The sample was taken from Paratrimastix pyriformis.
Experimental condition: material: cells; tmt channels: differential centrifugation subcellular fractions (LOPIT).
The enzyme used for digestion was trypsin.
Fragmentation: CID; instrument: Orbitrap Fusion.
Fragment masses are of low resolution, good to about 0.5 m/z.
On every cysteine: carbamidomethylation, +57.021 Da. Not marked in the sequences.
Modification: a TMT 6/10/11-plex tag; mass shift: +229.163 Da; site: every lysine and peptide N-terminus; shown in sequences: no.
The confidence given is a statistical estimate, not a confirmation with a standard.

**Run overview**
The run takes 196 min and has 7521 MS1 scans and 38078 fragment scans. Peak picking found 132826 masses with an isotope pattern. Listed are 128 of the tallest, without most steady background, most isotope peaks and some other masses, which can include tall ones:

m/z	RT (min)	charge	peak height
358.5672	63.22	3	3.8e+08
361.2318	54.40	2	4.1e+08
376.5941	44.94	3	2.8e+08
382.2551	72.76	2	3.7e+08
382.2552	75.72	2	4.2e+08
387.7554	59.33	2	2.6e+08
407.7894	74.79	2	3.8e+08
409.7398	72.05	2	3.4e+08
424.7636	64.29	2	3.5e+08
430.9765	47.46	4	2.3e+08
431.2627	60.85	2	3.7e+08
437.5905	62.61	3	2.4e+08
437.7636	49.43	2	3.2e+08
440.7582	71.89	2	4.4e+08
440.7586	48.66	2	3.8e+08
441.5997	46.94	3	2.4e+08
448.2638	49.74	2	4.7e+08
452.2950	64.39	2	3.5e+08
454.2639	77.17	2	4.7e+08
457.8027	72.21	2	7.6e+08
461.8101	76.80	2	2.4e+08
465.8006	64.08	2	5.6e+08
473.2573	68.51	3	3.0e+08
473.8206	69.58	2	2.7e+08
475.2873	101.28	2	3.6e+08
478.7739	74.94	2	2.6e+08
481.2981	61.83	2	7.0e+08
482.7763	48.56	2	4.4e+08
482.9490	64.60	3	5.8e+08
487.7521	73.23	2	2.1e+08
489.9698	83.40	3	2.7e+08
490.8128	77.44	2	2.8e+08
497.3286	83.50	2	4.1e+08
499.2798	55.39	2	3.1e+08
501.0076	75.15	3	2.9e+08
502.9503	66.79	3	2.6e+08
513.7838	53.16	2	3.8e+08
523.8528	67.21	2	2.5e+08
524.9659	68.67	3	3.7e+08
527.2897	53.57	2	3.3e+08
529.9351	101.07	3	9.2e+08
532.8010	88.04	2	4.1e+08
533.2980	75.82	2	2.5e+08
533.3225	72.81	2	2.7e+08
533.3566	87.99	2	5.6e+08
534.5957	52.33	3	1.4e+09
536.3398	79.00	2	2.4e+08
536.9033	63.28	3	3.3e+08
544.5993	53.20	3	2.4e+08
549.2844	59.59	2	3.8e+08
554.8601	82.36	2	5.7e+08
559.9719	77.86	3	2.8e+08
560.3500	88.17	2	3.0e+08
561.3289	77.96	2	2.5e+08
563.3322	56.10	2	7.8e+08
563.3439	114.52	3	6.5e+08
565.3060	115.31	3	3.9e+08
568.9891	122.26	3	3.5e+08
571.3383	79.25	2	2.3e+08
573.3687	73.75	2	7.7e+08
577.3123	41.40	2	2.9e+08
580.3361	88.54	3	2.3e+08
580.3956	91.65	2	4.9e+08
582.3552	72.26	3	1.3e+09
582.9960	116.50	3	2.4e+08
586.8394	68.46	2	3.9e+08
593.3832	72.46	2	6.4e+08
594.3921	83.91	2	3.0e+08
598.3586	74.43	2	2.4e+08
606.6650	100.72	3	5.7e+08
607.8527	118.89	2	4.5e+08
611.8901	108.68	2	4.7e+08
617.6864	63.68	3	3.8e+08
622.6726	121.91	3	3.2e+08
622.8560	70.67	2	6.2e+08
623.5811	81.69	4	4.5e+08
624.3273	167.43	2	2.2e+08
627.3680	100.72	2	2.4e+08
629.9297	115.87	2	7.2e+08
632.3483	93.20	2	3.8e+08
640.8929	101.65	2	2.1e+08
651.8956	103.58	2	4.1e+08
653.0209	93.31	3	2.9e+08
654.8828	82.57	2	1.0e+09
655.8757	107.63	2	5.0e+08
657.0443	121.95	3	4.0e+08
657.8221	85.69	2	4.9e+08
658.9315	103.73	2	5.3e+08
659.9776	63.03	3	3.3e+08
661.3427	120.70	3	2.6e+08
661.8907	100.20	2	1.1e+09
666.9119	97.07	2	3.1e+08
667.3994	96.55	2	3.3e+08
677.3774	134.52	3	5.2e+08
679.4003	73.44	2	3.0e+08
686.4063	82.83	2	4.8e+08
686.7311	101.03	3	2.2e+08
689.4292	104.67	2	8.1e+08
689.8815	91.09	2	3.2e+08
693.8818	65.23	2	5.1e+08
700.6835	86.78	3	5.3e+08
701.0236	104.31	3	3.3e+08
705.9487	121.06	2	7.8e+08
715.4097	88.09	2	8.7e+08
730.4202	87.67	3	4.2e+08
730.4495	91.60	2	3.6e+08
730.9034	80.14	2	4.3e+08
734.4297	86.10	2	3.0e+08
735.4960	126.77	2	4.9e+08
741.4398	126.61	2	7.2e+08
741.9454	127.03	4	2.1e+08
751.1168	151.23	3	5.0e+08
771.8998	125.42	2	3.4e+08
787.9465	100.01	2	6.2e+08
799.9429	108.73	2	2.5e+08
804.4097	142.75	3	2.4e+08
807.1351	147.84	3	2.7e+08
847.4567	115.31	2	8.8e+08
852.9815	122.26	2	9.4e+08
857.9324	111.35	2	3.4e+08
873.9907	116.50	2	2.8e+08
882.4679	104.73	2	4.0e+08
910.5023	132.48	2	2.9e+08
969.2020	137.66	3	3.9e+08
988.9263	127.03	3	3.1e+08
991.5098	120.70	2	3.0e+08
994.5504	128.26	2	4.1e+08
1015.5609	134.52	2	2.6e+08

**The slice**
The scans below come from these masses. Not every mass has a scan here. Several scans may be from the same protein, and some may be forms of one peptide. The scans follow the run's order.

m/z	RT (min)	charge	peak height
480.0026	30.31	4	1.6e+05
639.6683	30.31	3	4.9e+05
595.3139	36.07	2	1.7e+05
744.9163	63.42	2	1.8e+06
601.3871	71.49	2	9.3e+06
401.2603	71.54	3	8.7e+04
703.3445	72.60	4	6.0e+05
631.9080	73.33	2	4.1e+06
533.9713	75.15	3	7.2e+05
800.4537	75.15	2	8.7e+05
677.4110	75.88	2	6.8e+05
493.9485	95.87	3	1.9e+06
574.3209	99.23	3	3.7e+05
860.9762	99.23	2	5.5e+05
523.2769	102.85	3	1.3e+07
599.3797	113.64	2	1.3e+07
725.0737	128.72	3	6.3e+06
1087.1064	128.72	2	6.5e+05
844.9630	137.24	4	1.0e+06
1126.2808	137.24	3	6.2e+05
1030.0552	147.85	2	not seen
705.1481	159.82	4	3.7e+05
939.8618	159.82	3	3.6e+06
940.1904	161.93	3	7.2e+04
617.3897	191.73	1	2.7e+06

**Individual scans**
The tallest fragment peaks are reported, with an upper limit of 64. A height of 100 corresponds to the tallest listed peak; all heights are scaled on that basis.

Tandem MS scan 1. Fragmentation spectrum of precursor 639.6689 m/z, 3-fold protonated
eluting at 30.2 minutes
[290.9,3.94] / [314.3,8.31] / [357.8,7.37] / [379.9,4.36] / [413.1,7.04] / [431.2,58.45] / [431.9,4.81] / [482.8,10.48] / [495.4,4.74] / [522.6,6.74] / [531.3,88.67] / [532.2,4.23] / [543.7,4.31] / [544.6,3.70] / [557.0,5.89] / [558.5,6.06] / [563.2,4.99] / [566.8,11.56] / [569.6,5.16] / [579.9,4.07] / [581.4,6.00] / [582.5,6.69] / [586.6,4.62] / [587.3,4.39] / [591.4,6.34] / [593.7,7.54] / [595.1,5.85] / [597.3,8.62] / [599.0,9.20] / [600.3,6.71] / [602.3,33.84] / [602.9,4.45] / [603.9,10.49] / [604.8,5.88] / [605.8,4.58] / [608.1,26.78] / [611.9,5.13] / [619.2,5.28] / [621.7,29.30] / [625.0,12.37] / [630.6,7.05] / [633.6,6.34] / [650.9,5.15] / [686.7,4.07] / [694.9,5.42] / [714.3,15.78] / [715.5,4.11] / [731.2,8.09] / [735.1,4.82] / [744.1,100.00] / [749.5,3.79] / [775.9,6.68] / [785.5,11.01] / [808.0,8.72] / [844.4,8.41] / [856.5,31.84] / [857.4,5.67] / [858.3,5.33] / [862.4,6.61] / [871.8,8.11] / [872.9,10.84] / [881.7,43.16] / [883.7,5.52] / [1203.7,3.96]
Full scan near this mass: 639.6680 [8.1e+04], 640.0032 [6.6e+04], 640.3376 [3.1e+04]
Explained peaks:
744.1	b13^2
531.3	b8^2
431.2	y3
602.3	b10^2
856.5	y8
714.3	y6
566.8	b9^2
785.5	y7
808.0	b14^2
871.8	b15^2
600.3	y5-17
775.9	y15^2
857.4	y8 isotope
650.9	b11^2
715.5	y6 isotope
1203.7	b10
Match: HGRPAPTDAAPADQQR
How sure: very high
Runners-up: n/a

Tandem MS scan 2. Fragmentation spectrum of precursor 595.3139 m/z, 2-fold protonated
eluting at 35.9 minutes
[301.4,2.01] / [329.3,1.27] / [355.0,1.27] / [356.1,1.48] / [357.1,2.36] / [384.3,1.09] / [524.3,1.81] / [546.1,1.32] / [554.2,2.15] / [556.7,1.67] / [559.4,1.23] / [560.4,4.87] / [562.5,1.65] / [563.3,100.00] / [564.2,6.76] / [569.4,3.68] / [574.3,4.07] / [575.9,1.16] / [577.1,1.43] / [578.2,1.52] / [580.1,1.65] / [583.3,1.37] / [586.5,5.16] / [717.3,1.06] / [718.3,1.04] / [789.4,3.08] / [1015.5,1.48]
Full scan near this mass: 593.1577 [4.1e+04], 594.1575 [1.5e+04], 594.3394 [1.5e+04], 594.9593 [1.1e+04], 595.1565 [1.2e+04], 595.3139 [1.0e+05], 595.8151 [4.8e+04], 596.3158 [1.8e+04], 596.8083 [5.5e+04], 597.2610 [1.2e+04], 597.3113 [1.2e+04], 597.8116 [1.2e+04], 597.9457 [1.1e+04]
Explained peaks:
569.4	y5-17
789.4	b5
301.4	a1
Match: VM(ox)QNAPER
How sure: high
Runners-up: n/a

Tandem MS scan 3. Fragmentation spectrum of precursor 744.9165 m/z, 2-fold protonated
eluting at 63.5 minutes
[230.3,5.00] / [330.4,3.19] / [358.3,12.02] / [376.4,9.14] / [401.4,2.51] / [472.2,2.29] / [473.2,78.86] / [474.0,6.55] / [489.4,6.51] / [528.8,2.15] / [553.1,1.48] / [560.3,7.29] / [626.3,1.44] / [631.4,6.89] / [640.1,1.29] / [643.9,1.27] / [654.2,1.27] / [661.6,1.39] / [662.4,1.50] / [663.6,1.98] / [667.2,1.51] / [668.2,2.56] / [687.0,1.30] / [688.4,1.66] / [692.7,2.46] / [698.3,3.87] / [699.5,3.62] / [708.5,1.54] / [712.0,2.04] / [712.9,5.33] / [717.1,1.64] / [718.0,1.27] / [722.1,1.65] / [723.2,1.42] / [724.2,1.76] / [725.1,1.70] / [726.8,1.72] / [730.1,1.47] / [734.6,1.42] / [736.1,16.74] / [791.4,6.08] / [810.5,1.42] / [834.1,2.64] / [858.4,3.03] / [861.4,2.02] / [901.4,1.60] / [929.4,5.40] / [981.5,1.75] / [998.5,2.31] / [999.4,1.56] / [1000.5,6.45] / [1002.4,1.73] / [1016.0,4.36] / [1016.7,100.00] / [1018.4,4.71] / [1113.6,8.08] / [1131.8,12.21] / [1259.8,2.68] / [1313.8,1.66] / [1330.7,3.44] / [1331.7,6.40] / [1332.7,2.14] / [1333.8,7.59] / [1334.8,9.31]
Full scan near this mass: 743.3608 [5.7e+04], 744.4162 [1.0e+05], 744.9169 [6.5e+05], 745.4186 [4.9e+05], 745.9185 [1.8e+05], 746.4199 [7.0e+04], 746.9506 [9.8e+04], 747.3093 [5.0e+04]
Explained peaks:
1016.7	y7
473.2	b2
736.1	precursor-18^2
1131.8	y8
358.3	b1
376.4	y1
1113.6	b8
560.3	y3
631.4	y4
474.0	b2 isotope
489.4	y2
1000.5	b7
791.4	y5
929.4	b6
698.3	b4
330.4	a1
858.4	b5
998.5	y7-18
472.2	y2-17
999.4	y7-18 isotope
Match: QDPQCAALK
How sure: very high
Runners-up: n/a

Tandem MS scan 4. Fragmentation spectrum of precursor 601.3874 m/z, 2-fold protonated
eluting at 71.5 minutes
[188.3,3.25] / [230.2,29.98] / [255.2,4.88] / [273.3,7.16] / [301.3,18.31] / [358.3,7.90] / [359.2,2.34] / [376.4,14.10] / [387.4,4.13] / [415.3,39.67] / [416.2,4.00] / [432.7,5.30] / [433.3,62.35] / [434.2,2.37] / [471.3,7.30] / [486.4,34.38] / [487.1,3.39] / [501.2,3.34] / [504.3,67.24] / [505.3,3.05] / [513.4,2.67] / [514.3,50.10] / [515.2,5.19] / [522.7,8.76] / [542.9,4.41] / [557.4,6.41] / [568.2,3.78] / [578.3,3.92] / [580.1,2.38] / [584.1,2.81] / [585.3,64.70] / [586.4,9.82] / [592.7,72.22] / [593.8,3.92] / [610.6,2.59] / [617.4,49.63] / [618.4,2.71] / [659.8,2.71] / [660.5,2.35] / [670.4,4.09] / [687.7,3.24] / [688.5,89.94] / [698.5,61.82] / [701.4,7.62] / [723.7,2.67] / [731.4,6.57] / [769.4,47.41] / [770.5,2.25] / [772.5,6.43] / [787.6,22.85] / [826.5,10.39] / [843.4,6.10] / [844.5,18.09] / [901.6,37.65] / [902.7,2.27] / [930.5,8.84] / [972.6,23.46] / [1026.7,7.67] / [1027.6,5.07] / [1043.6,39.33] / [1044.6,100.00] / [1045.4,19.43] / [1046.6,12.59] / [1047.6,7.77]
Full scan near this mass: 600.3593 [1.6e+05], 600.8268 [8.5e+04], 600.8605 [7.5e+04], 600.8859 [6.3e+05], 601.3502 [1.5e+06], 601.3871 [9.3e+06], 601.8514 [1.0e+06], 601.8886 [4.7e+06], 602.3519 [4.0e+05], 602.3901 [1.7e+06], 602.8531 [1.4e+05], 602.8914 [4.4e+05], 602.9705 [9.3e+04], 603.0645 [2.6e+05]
Explained peaks:
688.5	y5
592.7	precursor-18^2
504.3	y3
585.3	b4
433.3	y2
698.5	b5
514.3	b3
617.4	y4
769.4	b6
415.3	b2
901.6	y7
486.4	a3
787.6	y6
301.3	b1
376.4	y1
826.5	b7
586.4	b4 isotope
358.3	y1-18
273.3	a1
557.4	a4
515.2	b3 isotope
387.4	a2
505.3	y3 isotope
618.4	y4 isotope
434.2	y2 isotope
902.7	y7 isotope
Match: ANVALAGK
How sure: very high
Runners-up: n/a

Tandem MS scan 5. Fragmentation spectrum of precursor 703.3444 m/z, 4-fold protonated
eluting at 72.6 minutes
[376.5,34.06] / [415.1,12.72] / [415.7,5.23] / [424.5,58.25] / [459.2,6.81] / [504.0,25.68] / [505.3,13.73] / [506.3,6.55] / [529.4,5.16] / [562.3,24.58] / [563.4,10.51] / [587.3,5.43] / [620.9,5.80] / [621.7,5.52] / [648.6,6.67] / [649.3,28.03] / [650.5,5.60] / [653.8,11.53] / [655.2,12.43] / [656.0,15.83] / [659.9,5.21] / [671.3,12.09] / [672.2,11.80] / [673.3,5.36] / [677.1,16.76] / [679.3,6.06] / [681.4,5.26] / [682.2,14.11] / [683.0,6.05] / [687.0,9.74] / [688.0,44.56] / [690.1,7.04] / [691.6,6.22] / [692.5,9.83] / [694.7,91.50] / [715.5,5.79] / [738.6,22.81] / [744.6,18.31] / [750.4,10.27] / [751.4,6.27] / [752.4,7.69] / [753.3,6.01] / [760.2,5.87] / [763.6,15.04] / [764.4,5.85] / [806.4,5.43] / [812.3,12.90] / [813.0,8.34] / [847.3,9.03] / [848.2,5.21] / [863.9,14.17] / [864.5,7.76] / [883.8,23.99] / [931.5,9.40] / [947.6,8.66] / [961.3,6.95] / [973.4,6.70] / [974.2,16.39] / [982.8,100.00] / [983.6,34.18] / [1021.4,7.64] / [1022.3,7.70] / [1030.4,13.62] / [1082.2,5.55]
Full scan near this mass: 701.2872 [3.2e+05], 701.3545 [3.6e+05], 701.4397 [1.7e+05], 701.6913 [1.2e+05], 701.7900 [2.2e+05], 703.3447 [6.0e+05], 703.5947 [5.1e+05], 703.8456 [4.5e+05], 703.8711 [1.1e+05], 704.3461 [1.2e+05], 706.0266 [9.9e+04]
Explained peaks:
982.8	b15^2
688.0	b16^3
376.5	b5^2
649.3	y4
562.3	y3
883.8	b13^2
505.3	y2
655.2	b9^2 or b15^3
563.4	y3 isotope
750.4	y5
687.0	y16^3
931.5	y7-17
847.3	y6
752.4	b5
650.5	y4 isotope
681.4	b4
848.2	y6 isotope
Match: HGCPAPNCWHVGYPTPTSGEK
How sure: very high
Runners-up: n/a

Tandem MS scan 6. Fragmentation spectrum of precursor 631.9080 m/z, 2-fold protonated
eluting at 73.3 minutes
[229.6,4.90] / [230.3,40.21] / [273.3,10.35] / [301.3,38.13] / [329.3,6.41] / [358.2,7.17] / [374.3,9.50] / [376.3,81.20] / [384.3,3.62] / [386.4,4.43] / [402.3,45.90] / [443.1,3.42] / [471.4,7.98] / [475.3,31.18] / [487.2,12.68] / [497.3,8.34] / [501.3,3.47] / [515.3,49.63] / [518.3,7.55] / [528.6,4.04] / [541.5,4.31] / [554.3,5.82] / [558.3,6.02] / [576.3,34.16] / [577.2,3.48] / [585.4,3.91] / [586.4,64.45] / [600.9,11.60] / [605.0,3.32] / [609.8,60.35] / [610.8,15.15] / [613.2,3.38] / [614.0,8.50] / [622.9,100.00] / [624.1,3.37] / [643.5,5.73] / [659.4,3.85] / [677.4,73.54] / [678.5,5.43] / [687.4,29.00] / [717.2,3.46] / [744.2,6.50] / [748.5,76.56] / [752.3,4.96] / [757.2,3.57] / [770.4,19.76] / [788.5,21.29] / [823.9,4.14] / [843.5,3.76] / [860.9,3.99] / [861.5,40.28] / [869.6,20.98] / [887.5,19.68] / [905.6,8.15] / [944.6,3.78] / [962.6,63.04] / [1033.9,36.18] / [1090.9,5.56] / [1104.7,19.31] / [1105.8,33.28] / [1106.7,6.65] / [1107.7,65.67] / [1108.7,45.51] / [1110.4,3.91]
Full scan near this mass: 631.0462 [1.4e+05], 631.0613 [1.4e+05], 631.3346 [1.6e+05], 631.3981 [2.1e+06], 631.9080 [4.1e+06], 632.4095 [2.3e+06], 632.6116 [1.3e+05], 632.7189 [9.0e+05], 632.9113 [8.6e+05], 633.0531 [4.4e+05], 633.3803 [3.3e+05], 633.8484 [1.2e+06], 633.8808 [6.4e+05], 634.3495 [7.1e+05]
Explained peaks:
622.9	precursor-18^2
376.3	y1
748.5	y5
677.4	y4
586.4	b4
962.6	y7
515.3	b3
402.3	b2
861.5	y6
301.3	b1
576.3	y3
475.3	y2
687.4	b5
788.5	b6
869.6	b7-18
770.4	b6-18
887.5	b7
487.2	a3
273.3	a1
374.3	a2
497.3	b3-18
358.2	y1-18
678.5	y4 isotope
944.6	y7-18
843.5	y6-18
384.3	b2-18
577.2	y3 isotope
Match: ATLATTVK
How sure: very high
Runners-up: n/a

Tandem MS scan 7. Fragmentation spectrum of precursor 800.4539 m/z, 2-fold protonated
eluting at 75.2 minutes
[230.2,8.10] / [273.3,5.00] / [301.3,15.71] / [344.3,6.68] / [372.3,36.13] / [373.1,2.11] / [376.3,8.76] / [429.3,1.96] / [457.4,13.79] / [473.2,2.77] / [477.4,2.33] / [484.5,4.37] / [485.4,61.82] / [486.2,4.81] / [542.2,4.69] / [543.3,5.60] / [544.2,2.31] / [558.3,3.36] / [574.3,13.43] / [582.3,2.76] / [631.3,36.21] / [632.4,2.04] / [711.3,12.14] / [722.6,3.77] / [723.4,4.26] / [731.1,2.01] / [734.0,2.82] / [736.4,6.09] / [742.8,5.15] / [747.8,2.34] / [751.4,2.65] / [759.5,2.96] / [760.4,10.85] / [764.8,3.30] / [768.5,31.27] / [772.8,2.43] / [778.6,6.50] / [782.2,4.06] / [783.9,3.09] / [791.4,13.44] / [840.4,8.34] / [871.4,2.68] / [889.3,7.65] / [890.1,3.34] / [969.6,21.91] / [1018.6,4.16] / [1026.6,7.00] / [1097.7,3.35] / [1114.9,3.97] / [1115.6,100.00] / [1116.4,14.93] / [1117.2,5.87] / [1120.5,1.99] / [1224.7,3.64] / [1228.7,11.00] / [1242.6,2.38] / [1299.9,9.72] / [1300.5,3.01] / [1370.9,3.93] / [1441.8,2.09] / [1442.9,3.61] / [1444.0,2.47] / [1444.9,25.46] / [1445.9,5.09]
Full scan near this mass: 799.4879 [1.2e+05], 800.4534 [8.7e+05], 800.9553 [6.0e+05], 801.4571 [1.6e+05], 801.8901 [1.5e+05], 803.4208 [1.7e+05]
Explained peaks:
1115.6	y8
485.4	b3
631.3	y4
372.3	b2
969.6	b7
301.3	b1
457.4	a3
791.4	precursor-18^2
574.3	y3
711.3	b5
1228.7	y9
760.4	y5
1299.9	y10
376.3	y1
840.4	b6
1026.6	b8
344.3	a2
273.3	a1
486.2	b3 isotope
1018.6	y7
1224.7	b10
558.3	y8^2
1097.7	y8-18
582.3	b4
477.4	y2
632.4	y4 isotope
Match: AALPEEEGPTK
How sure: very high
Runners-up: n/a

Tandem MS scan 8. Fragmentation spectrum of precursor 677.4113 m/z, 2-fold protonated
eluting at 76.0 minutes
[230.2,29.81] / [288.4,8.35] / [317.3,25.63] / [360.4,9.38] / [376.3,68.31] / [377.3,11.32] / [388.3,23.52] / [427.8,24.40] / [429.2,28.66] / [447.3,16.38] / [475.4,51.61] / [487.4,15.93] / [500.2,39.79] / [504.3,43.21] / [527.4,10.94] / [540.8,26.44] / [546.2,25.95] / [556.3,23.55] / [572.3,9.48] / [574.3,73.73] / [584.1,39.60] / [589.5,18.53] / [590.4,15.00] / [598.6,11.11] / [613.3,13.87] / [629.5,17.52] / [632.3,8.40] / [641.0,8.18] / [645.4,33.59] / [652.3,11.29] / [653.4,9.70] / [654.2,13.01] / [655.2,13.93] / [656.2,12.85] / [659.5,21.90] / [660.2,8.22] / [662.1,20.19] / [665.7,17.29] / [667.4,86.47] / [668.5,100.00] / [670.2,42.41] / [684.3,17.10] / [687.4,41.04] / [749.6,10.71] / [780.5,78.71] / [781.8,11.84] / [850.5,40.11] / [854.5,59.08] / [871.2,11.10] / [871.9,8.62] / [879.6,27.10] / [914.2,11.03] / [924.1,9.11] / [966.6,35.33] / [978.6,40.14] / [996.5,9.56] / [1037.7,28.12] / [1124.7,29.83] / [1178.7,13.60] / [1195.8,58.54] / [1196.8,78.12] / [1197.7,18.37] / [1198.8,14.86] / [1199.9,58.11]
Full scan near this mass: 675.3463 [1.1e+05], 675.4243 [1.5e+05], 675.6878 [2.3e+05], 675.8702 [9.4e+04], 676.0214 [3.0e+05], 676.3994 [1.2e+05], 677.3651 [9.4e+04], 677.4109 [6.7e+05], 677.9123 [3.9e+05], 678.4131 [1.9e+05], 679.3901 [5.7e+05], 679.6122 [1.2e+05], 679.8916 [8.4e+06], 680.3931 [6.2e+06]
Explained peaks:
668.5	precursor-18^2
667.4	y3
780.5	y4
574.3	b4
376.3	y1
475.4	b3
504.3	y2
687.4	b5
978.6	b7
850.5	b6
966.6	y6
1037.7	y7
879.6	y5
317.3	b1
556.3	b4-18
388.3	b2
447.3	a3
487.4	y2-17
377.3	y1 isotope
360.4	a2
Match: SASVLYQK
How sure: very high
Runners-up: n/a

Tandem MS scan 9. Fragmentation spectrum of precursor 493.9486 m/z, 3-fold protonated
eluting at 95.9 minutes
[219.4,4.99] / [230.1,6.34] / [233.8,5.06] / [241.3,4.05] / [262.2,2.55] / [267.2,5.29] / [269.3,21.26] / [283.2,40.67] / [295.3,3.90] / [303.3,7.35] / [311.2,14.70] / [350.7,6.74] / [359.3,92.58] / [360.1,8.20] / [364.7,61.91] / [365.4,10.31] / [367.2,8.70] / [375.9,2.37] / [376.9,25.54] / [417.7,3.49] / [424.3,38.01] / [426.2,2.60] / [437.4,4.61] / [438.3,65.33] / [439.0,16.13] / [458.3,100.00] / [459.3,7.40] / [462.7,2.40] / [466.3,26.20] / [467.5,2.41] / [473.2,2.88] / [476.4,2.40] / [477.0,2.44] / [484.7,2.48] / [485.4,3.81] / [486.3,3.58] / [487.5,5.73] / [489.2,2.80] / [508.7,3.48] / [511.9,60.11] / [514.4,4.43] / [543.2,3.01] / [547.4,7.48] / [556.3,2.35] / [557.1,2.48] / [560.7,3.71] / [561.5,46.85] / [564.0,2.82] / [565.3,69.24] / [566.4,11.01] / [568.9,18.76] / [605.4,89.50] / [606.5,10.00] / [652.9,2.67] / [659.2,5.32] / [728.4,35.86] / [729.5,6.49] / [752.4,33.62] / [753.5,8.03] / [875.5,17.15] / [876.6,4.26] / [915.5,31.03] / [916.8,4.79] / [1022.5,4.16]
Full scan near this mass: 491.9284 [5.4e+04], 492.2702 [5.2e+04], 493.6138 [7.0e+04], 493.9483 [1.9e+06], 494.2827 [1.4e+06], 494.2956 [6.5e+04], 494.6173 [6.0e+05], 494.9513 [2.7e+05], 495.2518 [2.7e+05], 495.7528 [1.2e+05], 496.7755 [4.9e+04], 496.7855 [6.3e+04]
Explained peaks:
458.3	y4
359.3	y3
605.4	y5
565.3	b3
438.3	a2 or b5^2
364.7	b4^2
511.9	b6^2
561.5	b7^2
283.2	b3^2
728.4	b4
752.4	y6
915.5	y7
466.3	b2
376.9	y6^2
875.5	b5
566.4	b3 isotope
606.5	y5 isotope
367.2	b1
360.1	y3 isotope
753.5	y6 isotope
547.4	b3-18
459.3	y4 isotope
303.3	y5^2
729.5	b4 isotope
876.6	b5 isotope
1022.5	b6
262.2	y2
467.5	b2 isotope
Match: HVVYFFVPSR
How sure: very high
Runners-up: n/a

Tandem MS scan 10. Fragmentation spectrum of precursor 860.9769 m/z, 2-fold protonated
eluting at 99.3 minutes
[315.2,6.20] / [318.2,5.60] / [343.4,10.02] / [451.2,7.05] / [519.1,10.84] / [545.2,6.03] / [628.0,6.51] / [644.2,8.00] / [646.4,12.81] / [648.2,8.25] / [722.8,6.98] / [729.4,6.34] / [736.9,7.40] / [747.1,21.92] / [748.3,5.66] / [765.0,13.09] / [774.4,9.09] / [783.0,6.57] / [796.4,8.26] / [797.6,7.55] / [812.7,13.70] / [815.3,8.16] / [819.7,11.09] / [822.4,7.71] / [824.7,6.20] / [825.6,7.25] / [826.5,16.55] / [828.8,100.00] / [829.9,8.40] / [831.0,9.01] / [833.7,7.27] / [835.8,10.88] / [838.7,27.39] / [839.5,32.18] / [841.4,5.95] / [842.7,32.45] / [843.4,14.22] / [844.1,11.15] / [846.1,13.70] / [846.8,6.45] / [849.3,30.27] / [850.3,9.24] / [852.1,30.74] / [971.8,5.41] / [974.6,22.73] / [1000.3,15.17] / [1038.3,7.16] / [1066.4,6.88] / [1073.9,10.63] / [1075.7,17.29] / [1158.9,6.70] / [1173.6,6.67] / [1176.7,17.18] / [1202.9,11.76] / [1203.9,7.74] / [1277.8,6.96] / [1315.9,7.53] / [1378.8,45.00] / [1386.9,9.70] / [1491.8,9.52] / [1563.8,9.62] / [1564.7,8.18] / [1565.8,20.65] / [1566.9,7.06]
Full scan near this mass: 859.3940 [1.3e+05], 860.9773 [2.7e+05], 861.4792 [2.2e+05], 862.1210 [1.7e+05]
Explained peaks:
1378.8	y12
852.1	precursor-18^2
974.6	y8 or b7
1075.7	y9
1176.7	y10
646.4	b4
1202.9	b9
519.1	y4
1073.9	b8
343.4	b1
1386.9	b11
648.2	y5
1203.9	b9 isotope
1315.9	b10
1277.8	y11
846.8	b6
315.2	a1
318.2	y2-17
Match: ITTTTVQVELACR
How sure: very high
Runners-up: n/a

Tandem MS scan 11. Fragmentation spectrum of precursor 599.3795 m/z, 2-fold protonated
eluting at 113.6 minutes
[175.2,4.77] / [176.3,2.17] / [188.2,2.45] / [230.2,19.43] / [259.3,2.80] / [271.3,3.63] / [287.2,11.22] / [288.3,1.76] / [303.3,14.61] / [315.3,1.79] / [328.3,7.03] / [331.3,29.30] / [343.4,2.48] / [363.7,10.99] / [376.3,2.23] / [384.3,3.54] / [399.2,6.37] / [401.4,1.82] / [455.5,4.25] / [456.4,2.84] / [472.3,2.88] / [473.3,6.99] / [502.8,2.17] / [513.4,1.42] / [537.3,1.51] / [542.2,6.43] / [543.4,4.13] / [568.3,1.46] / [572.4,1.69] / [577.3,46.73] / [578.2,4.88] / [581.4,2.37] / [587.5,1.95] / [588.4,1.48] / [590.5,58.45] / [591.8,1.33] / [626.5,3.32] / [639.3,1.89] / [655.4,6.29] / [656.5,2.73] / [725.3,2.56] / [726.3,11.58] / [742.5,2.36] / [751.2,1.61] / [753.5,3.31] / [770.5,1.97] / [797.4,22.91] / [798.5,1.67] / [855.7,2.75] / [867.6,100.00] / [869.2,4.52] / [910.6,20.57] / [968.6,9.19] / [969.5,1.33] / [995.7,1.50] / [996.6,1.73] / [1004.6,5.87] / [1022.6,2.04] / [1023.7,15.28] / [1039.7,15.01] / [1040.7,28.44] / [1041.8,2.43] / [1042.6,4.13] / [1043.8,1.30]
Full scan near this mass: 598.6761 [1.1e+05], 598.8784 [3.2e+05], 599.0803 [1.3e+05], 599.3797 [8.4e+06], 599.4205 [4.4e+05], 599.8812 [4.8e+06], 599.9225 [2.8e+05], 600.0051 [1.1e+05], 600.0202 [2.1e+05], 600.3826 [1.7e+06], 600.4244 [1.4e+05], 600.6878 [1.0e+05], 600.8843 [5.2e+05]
Explained peaks:
867.6	y8
590.5	precursor-18^2
331.3	b1
797.4	b6
910.6	b7
1023.7	b8
303.3	a1
542.2	b3
655.4	b4
175.2	y1
271.3	y2-17
384.3	y3-17
753.5	y7-17
472.3	y4
798.5	b6 isotope
Match: TPNLAALLR
How sure: very high
Runners-up: n/a

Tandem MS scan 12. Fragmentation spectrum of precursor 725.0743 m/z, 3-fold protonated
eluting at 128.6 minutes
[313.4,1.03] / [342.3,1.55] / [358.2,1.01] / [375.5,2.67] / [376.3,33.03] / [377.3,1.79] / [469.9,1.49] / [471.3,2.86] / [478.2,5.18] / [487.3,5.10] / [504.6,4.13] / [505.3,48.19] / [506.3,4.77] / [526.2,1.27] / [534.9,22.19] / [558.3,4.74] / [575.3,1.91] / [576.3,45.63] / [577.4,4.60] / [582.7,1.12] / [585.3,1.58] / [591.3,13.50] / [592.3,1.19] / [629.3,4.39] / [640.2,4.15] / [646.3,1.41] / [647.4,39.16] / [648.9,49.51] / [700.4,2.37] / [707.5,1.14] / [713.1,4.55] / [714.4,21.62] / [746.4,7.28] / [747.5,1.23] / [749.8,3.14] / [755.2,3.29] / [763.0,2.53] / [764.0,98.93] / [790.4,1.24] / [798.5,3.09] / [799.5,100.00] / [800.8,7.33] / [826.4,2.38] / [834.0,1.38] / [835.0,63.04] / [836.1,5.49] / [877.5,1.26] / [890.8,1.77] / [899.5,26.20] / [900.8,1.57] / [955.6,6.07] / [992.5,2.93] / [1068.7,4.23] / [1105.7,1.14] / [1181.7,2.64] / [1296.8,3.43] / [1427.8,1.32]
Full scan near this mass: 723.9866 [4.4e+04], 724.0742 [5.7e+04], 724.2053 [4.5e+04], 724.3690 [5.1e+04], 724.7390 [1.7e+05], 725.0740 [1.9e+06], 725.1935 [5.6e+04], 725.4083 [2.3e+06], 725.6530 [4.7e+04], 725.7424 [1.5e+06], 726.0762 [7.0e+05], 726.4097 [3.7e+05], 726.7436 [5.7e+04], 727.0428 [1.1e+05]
Explained peaks:
799.5	b12^2
764.0	b11^2
835.0	b13^2
648.9	b9^2
505.3	y2
576.3	y3
647.4	y4
376.3	y1
899.5	b14^2 or y14-18^2
534.9	b7^2
714.4	b10^2
591.3	b8^2
746.4	y5
955.6	b6
487.3	y2-18
506.3	y2 isotope
558.3	y3-18
577.4	y3 isotope
629.3	y4-18
1068.7	b7
1296.8	b9
755.2	b11-18^2
992.5	y7
471.3	b2
1181.7	b8
377.3	y1 isotope
1427.8	b10
747.5	y5 isotope
1105.7	y8
Match: QINQNQILDMVAAEK
How sure: very high
Runners-up: n/a

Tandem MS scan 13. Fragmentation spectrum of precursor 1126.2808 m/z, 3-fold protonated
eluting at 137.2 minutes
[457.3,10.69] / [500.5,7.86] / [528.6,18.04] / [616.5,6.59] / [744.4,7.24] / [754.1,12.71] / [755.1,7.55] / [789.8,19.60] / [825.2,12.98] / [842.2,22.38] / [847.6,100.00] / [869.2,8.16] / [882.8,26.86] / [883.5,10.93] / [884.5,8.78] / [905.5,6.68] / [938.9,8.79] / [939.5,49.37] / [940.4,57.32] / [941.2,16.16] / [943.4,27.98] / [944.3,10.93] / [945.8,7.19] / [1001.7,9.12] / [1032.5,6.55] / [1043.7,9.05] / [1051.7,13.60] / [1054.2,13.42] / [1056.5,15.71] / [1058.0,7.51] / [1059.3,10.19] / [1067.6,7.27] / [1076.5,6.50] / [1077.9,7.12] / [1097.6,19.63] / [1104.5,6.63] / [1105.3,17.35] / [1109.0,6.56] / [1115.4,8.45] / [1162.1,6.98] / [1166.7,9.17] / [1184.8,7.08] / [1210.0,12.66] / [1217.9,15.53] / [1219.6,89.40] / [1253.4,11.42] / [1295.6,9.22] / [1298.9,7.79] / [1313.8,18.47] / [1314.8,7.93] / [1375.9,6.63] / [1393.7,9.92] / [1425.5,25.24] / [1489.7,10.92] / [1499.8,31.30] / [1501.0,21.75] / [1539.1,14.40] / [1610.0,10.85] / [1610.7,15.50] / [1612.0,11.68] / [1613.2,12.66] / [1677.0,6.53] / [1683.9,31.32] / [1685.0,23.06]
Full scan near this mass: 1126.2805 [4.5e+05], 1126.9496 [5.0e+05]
Explained peaks:
847.6	b13^2
1219.6	y21^2
940.4	b8
939.5	b15^2
1683.9	y16
1499.8	y14
943.4	y9
882.8	b14^2
1425.5	y25^2
1685.0	y16 isotope
1501.0	y14 isotope
789.8	b12^2
1313.8	y13
941.2	b8 isotope
1056.5	y10
1217.9	b20^2
1539.1	y28^2
1253.4	b21^2
944.3	y9 isotope
1489.7	y27^2 or b11-18
457.3	b3
1295.6	y13-18
1314.8	y13 isotope
744.4	y7
1184.8	y12
616.5	y6
1032.5	b16^2
1677.0	b13-17
Match: AVGAPAEDKPLADAIWEGALAQQGLSSPR
How sure: very high
Runners-up: n/a

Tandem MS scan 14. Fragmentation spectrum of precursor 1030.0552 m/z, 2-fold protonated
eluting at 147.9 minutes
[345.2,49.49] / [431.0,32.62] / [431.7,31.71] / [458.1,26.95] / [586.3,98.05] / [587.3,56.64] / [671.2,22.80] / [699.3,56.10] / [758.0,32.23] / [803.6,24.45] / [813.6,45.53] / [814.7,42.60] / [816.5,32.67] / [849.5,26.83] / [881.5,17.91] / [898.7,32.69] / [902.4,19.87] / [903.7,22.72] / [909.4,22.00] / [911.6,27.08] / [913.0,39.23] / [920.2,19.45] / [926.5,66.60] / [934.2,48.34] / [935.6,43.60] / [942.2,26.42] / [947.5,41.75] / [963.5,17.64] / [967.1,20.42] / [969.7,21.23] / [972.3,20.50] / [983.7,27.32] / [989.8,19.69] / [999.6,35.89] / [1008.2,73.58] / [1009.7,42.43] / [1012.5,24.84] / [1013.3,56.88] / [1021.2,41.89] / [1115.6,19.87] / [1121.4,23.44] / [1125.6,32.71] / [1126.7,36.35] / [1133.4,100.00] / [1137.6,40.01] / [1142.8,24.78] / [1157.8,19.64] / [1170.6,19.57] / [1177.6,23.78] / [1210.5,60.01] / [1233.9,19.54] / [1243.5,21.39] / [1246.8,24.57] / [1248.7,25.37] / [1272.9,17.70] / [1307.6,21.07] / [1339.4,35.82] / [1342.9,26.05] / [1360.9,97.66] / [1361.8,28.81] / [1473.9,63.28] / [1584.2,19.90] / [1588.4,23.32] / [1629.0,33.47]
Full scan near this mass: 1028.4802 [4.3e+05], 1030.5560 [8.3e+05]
Explained peaks:
1133.4	y10
586.3	b3
1360.9	y12
926.5	b6
1473.9	y13
699.3	b4
345.2	b1
813.6	b5
935.6	y8
1009.7	b7-18
1021.2	precursor-18^2
999.6	a7
1629.0	b12
431.0	y4
1361.8	y12 isotope
458.1	b2
1246.8	y11
909.4	b6-17
1115.6	y10-18
Match: DLQINLTPFLEDANAR
How sure: very high
Runners-up: n/a

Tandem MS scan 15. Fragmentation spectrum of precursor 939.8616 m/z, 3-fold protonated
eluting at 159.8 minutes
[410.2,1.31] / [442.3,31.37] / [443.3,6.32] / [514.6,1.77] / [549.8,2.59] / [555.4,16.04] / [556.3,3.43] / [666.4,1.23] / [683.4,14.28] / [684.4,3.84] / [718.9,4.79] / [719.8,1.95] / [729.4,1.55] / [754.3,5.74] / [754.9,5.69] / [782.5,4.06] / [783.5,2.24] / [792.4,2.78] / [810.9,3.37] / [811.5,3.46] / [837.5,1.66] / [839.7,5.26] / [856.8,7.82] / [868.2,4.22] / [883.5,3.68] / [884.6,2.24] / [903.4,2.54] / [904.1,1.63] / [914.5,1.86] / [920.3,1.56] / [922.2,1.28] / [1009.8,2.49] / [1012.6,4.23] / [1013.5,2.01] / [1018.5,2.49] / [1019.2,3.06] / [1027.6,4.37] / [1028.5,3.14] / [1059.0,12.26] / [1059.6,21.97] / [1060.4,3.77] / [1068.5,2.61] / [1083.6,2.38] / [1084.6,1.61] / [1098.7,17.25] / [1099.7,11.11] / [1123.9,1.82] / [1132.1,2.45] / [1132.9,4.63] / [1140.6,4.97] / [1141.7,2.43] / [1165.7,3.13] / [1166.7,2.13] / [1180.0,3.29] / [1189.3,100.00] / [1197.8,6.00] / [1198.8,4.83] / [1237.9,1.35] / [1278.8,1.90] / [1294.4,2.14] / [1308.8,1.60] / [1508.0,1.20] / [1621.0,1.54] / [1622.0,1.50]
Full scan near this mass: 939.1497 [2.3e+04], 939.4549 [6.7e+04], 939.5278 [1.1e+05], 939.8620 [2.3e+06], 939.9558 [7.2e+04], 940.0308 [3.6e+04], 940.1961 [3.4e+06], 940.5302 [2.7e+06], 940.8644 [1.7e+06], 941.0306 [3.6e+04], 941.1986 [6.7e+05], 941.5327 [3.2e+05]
Explained peaks:
442.3	y4
1098.7	b9
555.4	y5
683.4	y6
1059.0	b21-18^2
1099.7	b9 isotope
443.3	y4 isotope
1197.8	y12
839.7	b16^2
1140.6	y11
1198.8	y12 isotope
718.9	b13^2
1027.6	b8
1012.6	y9
868.2	b17^2
782.5	y7
684.4	y6 isotope
883.5	y8
556.3	y5 isotope
810.9	b15^2
1028.5	b8 isotope
903.4	b18^2
1018.5	b20^2
1132.1	b22^2
1141.7	y11 isotope
1083.6	y10
783.5	y7 isotope
884.6	y8 isotope
1013.5	y9 isotope
914.5	b7
1084.6	y10 isotope
1308.8	b11
Match: ELDAAGQLAPLGAALGGAETVQLPLGR
How sure: very high
Runners-up: n/a

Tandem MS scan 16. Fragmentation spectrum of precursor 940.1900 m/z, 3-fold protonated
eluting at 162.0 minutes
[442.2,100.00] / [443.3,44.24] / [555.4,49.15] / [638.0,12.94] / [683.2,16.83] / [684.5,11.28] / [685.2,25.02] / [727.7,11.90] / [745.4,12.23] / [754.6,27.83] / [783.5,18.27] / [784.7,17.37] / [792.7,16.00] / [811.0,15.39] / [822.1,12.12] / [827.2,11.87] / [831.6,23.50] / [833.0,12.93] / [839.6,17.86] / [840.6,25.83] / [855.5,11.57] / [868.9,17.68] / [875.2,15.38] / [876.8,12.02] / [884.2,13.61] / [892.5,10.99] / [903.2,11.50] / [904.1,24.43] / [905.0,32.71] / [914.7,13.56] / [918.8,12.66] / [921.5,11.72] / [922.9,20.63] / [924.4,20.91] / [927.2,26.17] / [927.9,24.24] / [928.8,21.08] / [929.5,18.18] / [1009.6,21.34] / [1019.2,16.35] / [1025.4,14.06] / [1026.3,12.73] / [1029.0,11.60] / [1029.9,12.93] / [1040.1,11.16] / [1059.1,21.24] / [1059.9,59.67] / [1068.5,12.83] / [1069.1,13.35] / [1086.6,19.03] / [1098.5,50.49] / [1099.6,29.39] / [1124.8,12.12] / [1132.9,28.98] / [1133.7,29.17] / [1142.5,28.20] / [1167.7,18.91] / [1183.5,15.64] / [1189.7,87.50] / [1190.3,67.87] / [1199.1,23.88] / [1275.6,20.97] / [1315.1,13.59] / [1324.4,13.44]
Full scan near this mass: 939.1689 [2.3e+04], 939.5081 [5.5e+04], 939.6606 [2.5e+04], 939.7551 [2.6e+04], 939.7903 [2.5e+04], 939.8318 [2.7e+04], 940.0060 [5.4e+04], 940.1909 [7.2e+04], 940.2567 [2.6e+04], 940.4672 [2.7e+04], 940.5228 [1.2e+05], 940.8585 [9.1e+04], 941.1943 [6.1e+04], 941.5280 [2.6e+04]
Against scan 15, this peptide measures about 0.99 Da heavier. Shared peaks include scan 15's b9, b15^2, b16^2, y4 and y5.
Explained peaks:
442.2	y4
1098.5	b9
555.4	y5
1099.6	b9 isotope
1132.9	b22^2
754.6	b14^2
1009.6	b8-18 or b20-18^2
783.5	y7
839.6	b16^2
811.0	b15^2
727.7	y15^2
Match: ELDAAGQLAPLGAALGGAETVQ(deam)LPLGR
How sure: high
Runners-up: n/a

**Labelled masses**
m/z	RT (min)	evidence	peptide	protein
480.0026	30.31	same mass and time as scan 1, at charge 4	HGRPAPTDAAPADQQR	Serine/arginine repetitive matrix protein 1 (A0ABQ8UNQ5)
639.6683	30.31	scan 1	HGRPAPTDAAPADQQR	Serine/arginine repetitive matrix protein 1 (A0ABQ8UNQ5)
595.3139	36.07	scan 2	VM(ox)QNAPER	DNA-directed RNA polymerase I subunit RPA49 (A0ABQ8UHY2)
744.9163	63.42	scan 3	QDPQCAALK	PH domain-containing protein (A0ABQ8UC73)
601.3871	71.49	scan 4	ANVALAGK	Bifunctional protein FolD 2 (A0ABQ8USU7)
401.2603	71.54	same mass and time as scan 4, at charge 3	ANVALAGK	Bifunctional protein FolD 2 (A0ABQ8USU7)
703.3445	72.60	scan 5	HGCPAPNCWHVGYPTPTSGEK	PH domain-containing protein (A0ABQ8UC73)
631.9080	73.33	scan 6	ATLATTVK	DNA-directed RNA polymerase I subunit RPA49 (A0ABQ8UHY2)
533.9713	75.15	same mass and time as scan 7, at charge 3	AALPEEEGPTK	Cleavage and polyadenylation specificity factor subunit 2 (A0ABQ8UDB7)
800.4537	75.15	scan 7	AALPEEEGPTK	Cleavage and polyadenylation specificity factor subunit 2 (A0ABQ8UDB7)
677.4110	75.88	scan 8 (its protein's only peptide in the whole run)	SASVLYQK	B box-type domain-containing protein (A0ABQ8USN0) (rests on one peptide)
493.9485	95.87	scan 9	HVVYFFVPSR	Uncharacterized protein (A0ABQ8UPL8)
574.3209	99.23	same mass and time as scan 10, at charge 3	ITTTTVQVELACR	Cleavage and polyadenylation specificity factor subunit 2 (A0ABQ8UDB7)
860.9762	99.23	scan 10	ITTTTVQVELACR	Cleavage and polyadenylation specificity factor subunit 2 (A0ABQ8UDB7)
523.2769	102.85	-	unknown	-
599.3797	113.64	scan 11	TPNLAALLR	Bifunctional protein FolD 2 (A0ABQ8USU7)
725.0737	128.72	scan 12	QINQNQILDMVAAEK	Bifunctional protein FolD 2 (A0ABQ8USU7)
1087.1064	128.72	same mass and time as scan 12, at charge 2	QINQNQILDMVAAEK	Bifunctional protein FolD 2 (A0ABQ8USU7)
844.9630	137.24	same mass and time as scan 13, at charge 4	AVGAPAEDKPLADAIWEGALAQQGLSSPR	PH domain-containing protein (A0ABQ8UC73)
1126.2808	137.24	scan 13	AVGAPAEDKPLADAIWEGALAQQGLSSPR	PH domain-containing protein (A0ABQ8UC73)
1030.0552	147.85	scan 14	DLQINLTPFLEDANAR	Serine/arginine repetitive matrix protein 1 (A0ABQ8UNQ5)
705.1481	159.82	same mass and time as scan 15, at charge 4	ELDAAGQLAPLGAALGGAETVQLPLGR	Uncharacterized protein (A0ABQ8UPL8)
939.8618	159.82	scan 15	ELDAAGQLAPLGAALGGAETVQLPLGR	Uncharacterized protein (A0ABQ8UPL8)
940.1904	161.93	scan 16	ELDAAGQLAPLGAALGGAETVQ(deam)LPLGR	Uncharacterized protein (A0ABQ8UPL8)
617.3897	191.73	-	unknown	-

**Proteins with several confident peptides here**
- Scans 1 and 14: 2 peptides of Serine/arginine repetitive matrix protein 1 (PAPYR_3492, A0ABQ8UNQ5). These scans cover residues 45-60 and 288-303 of its 393 residues.
- Scans 2 and 6: 2 peptides of DNA-directed RNA polymerase I subunit RPA49 (PAPYR_5341, A0ABQ8UHY2). These scans cover residues 43-50 and 344-351 of its 484 residues.
- Scans 3, 5 and 13: 3 peptides of PH domain-containing protein (PAPYR_9573, A0ABQ8UC73). These scans cover residues 1275-1303, 1445-1453 and 1593-1613 of its 1641 residues.
- Scans 4, 11 and 12: 3 peptides of Bifunctional protein FolD 2 (PAPYR_3253, A0ABQ8USU7). These scans cover residues 114-128, 165-172 and 205-213 of its 336 residues.
- Scans 7 and 10: 2 peptides of Cleavage and polyadenylation specificity factor subunit 2 (PAPYR_8341, A0ABQ8UDB7). These scans cover residues 396-419 of its 640 residues.
- Scans 9, 15 and 16: 2 peptides of Uncharacterized protein (PAPYR_3431, A0ABQ8UPL8). These scans cover residues 40-49 and 323-349 of its 516 residues.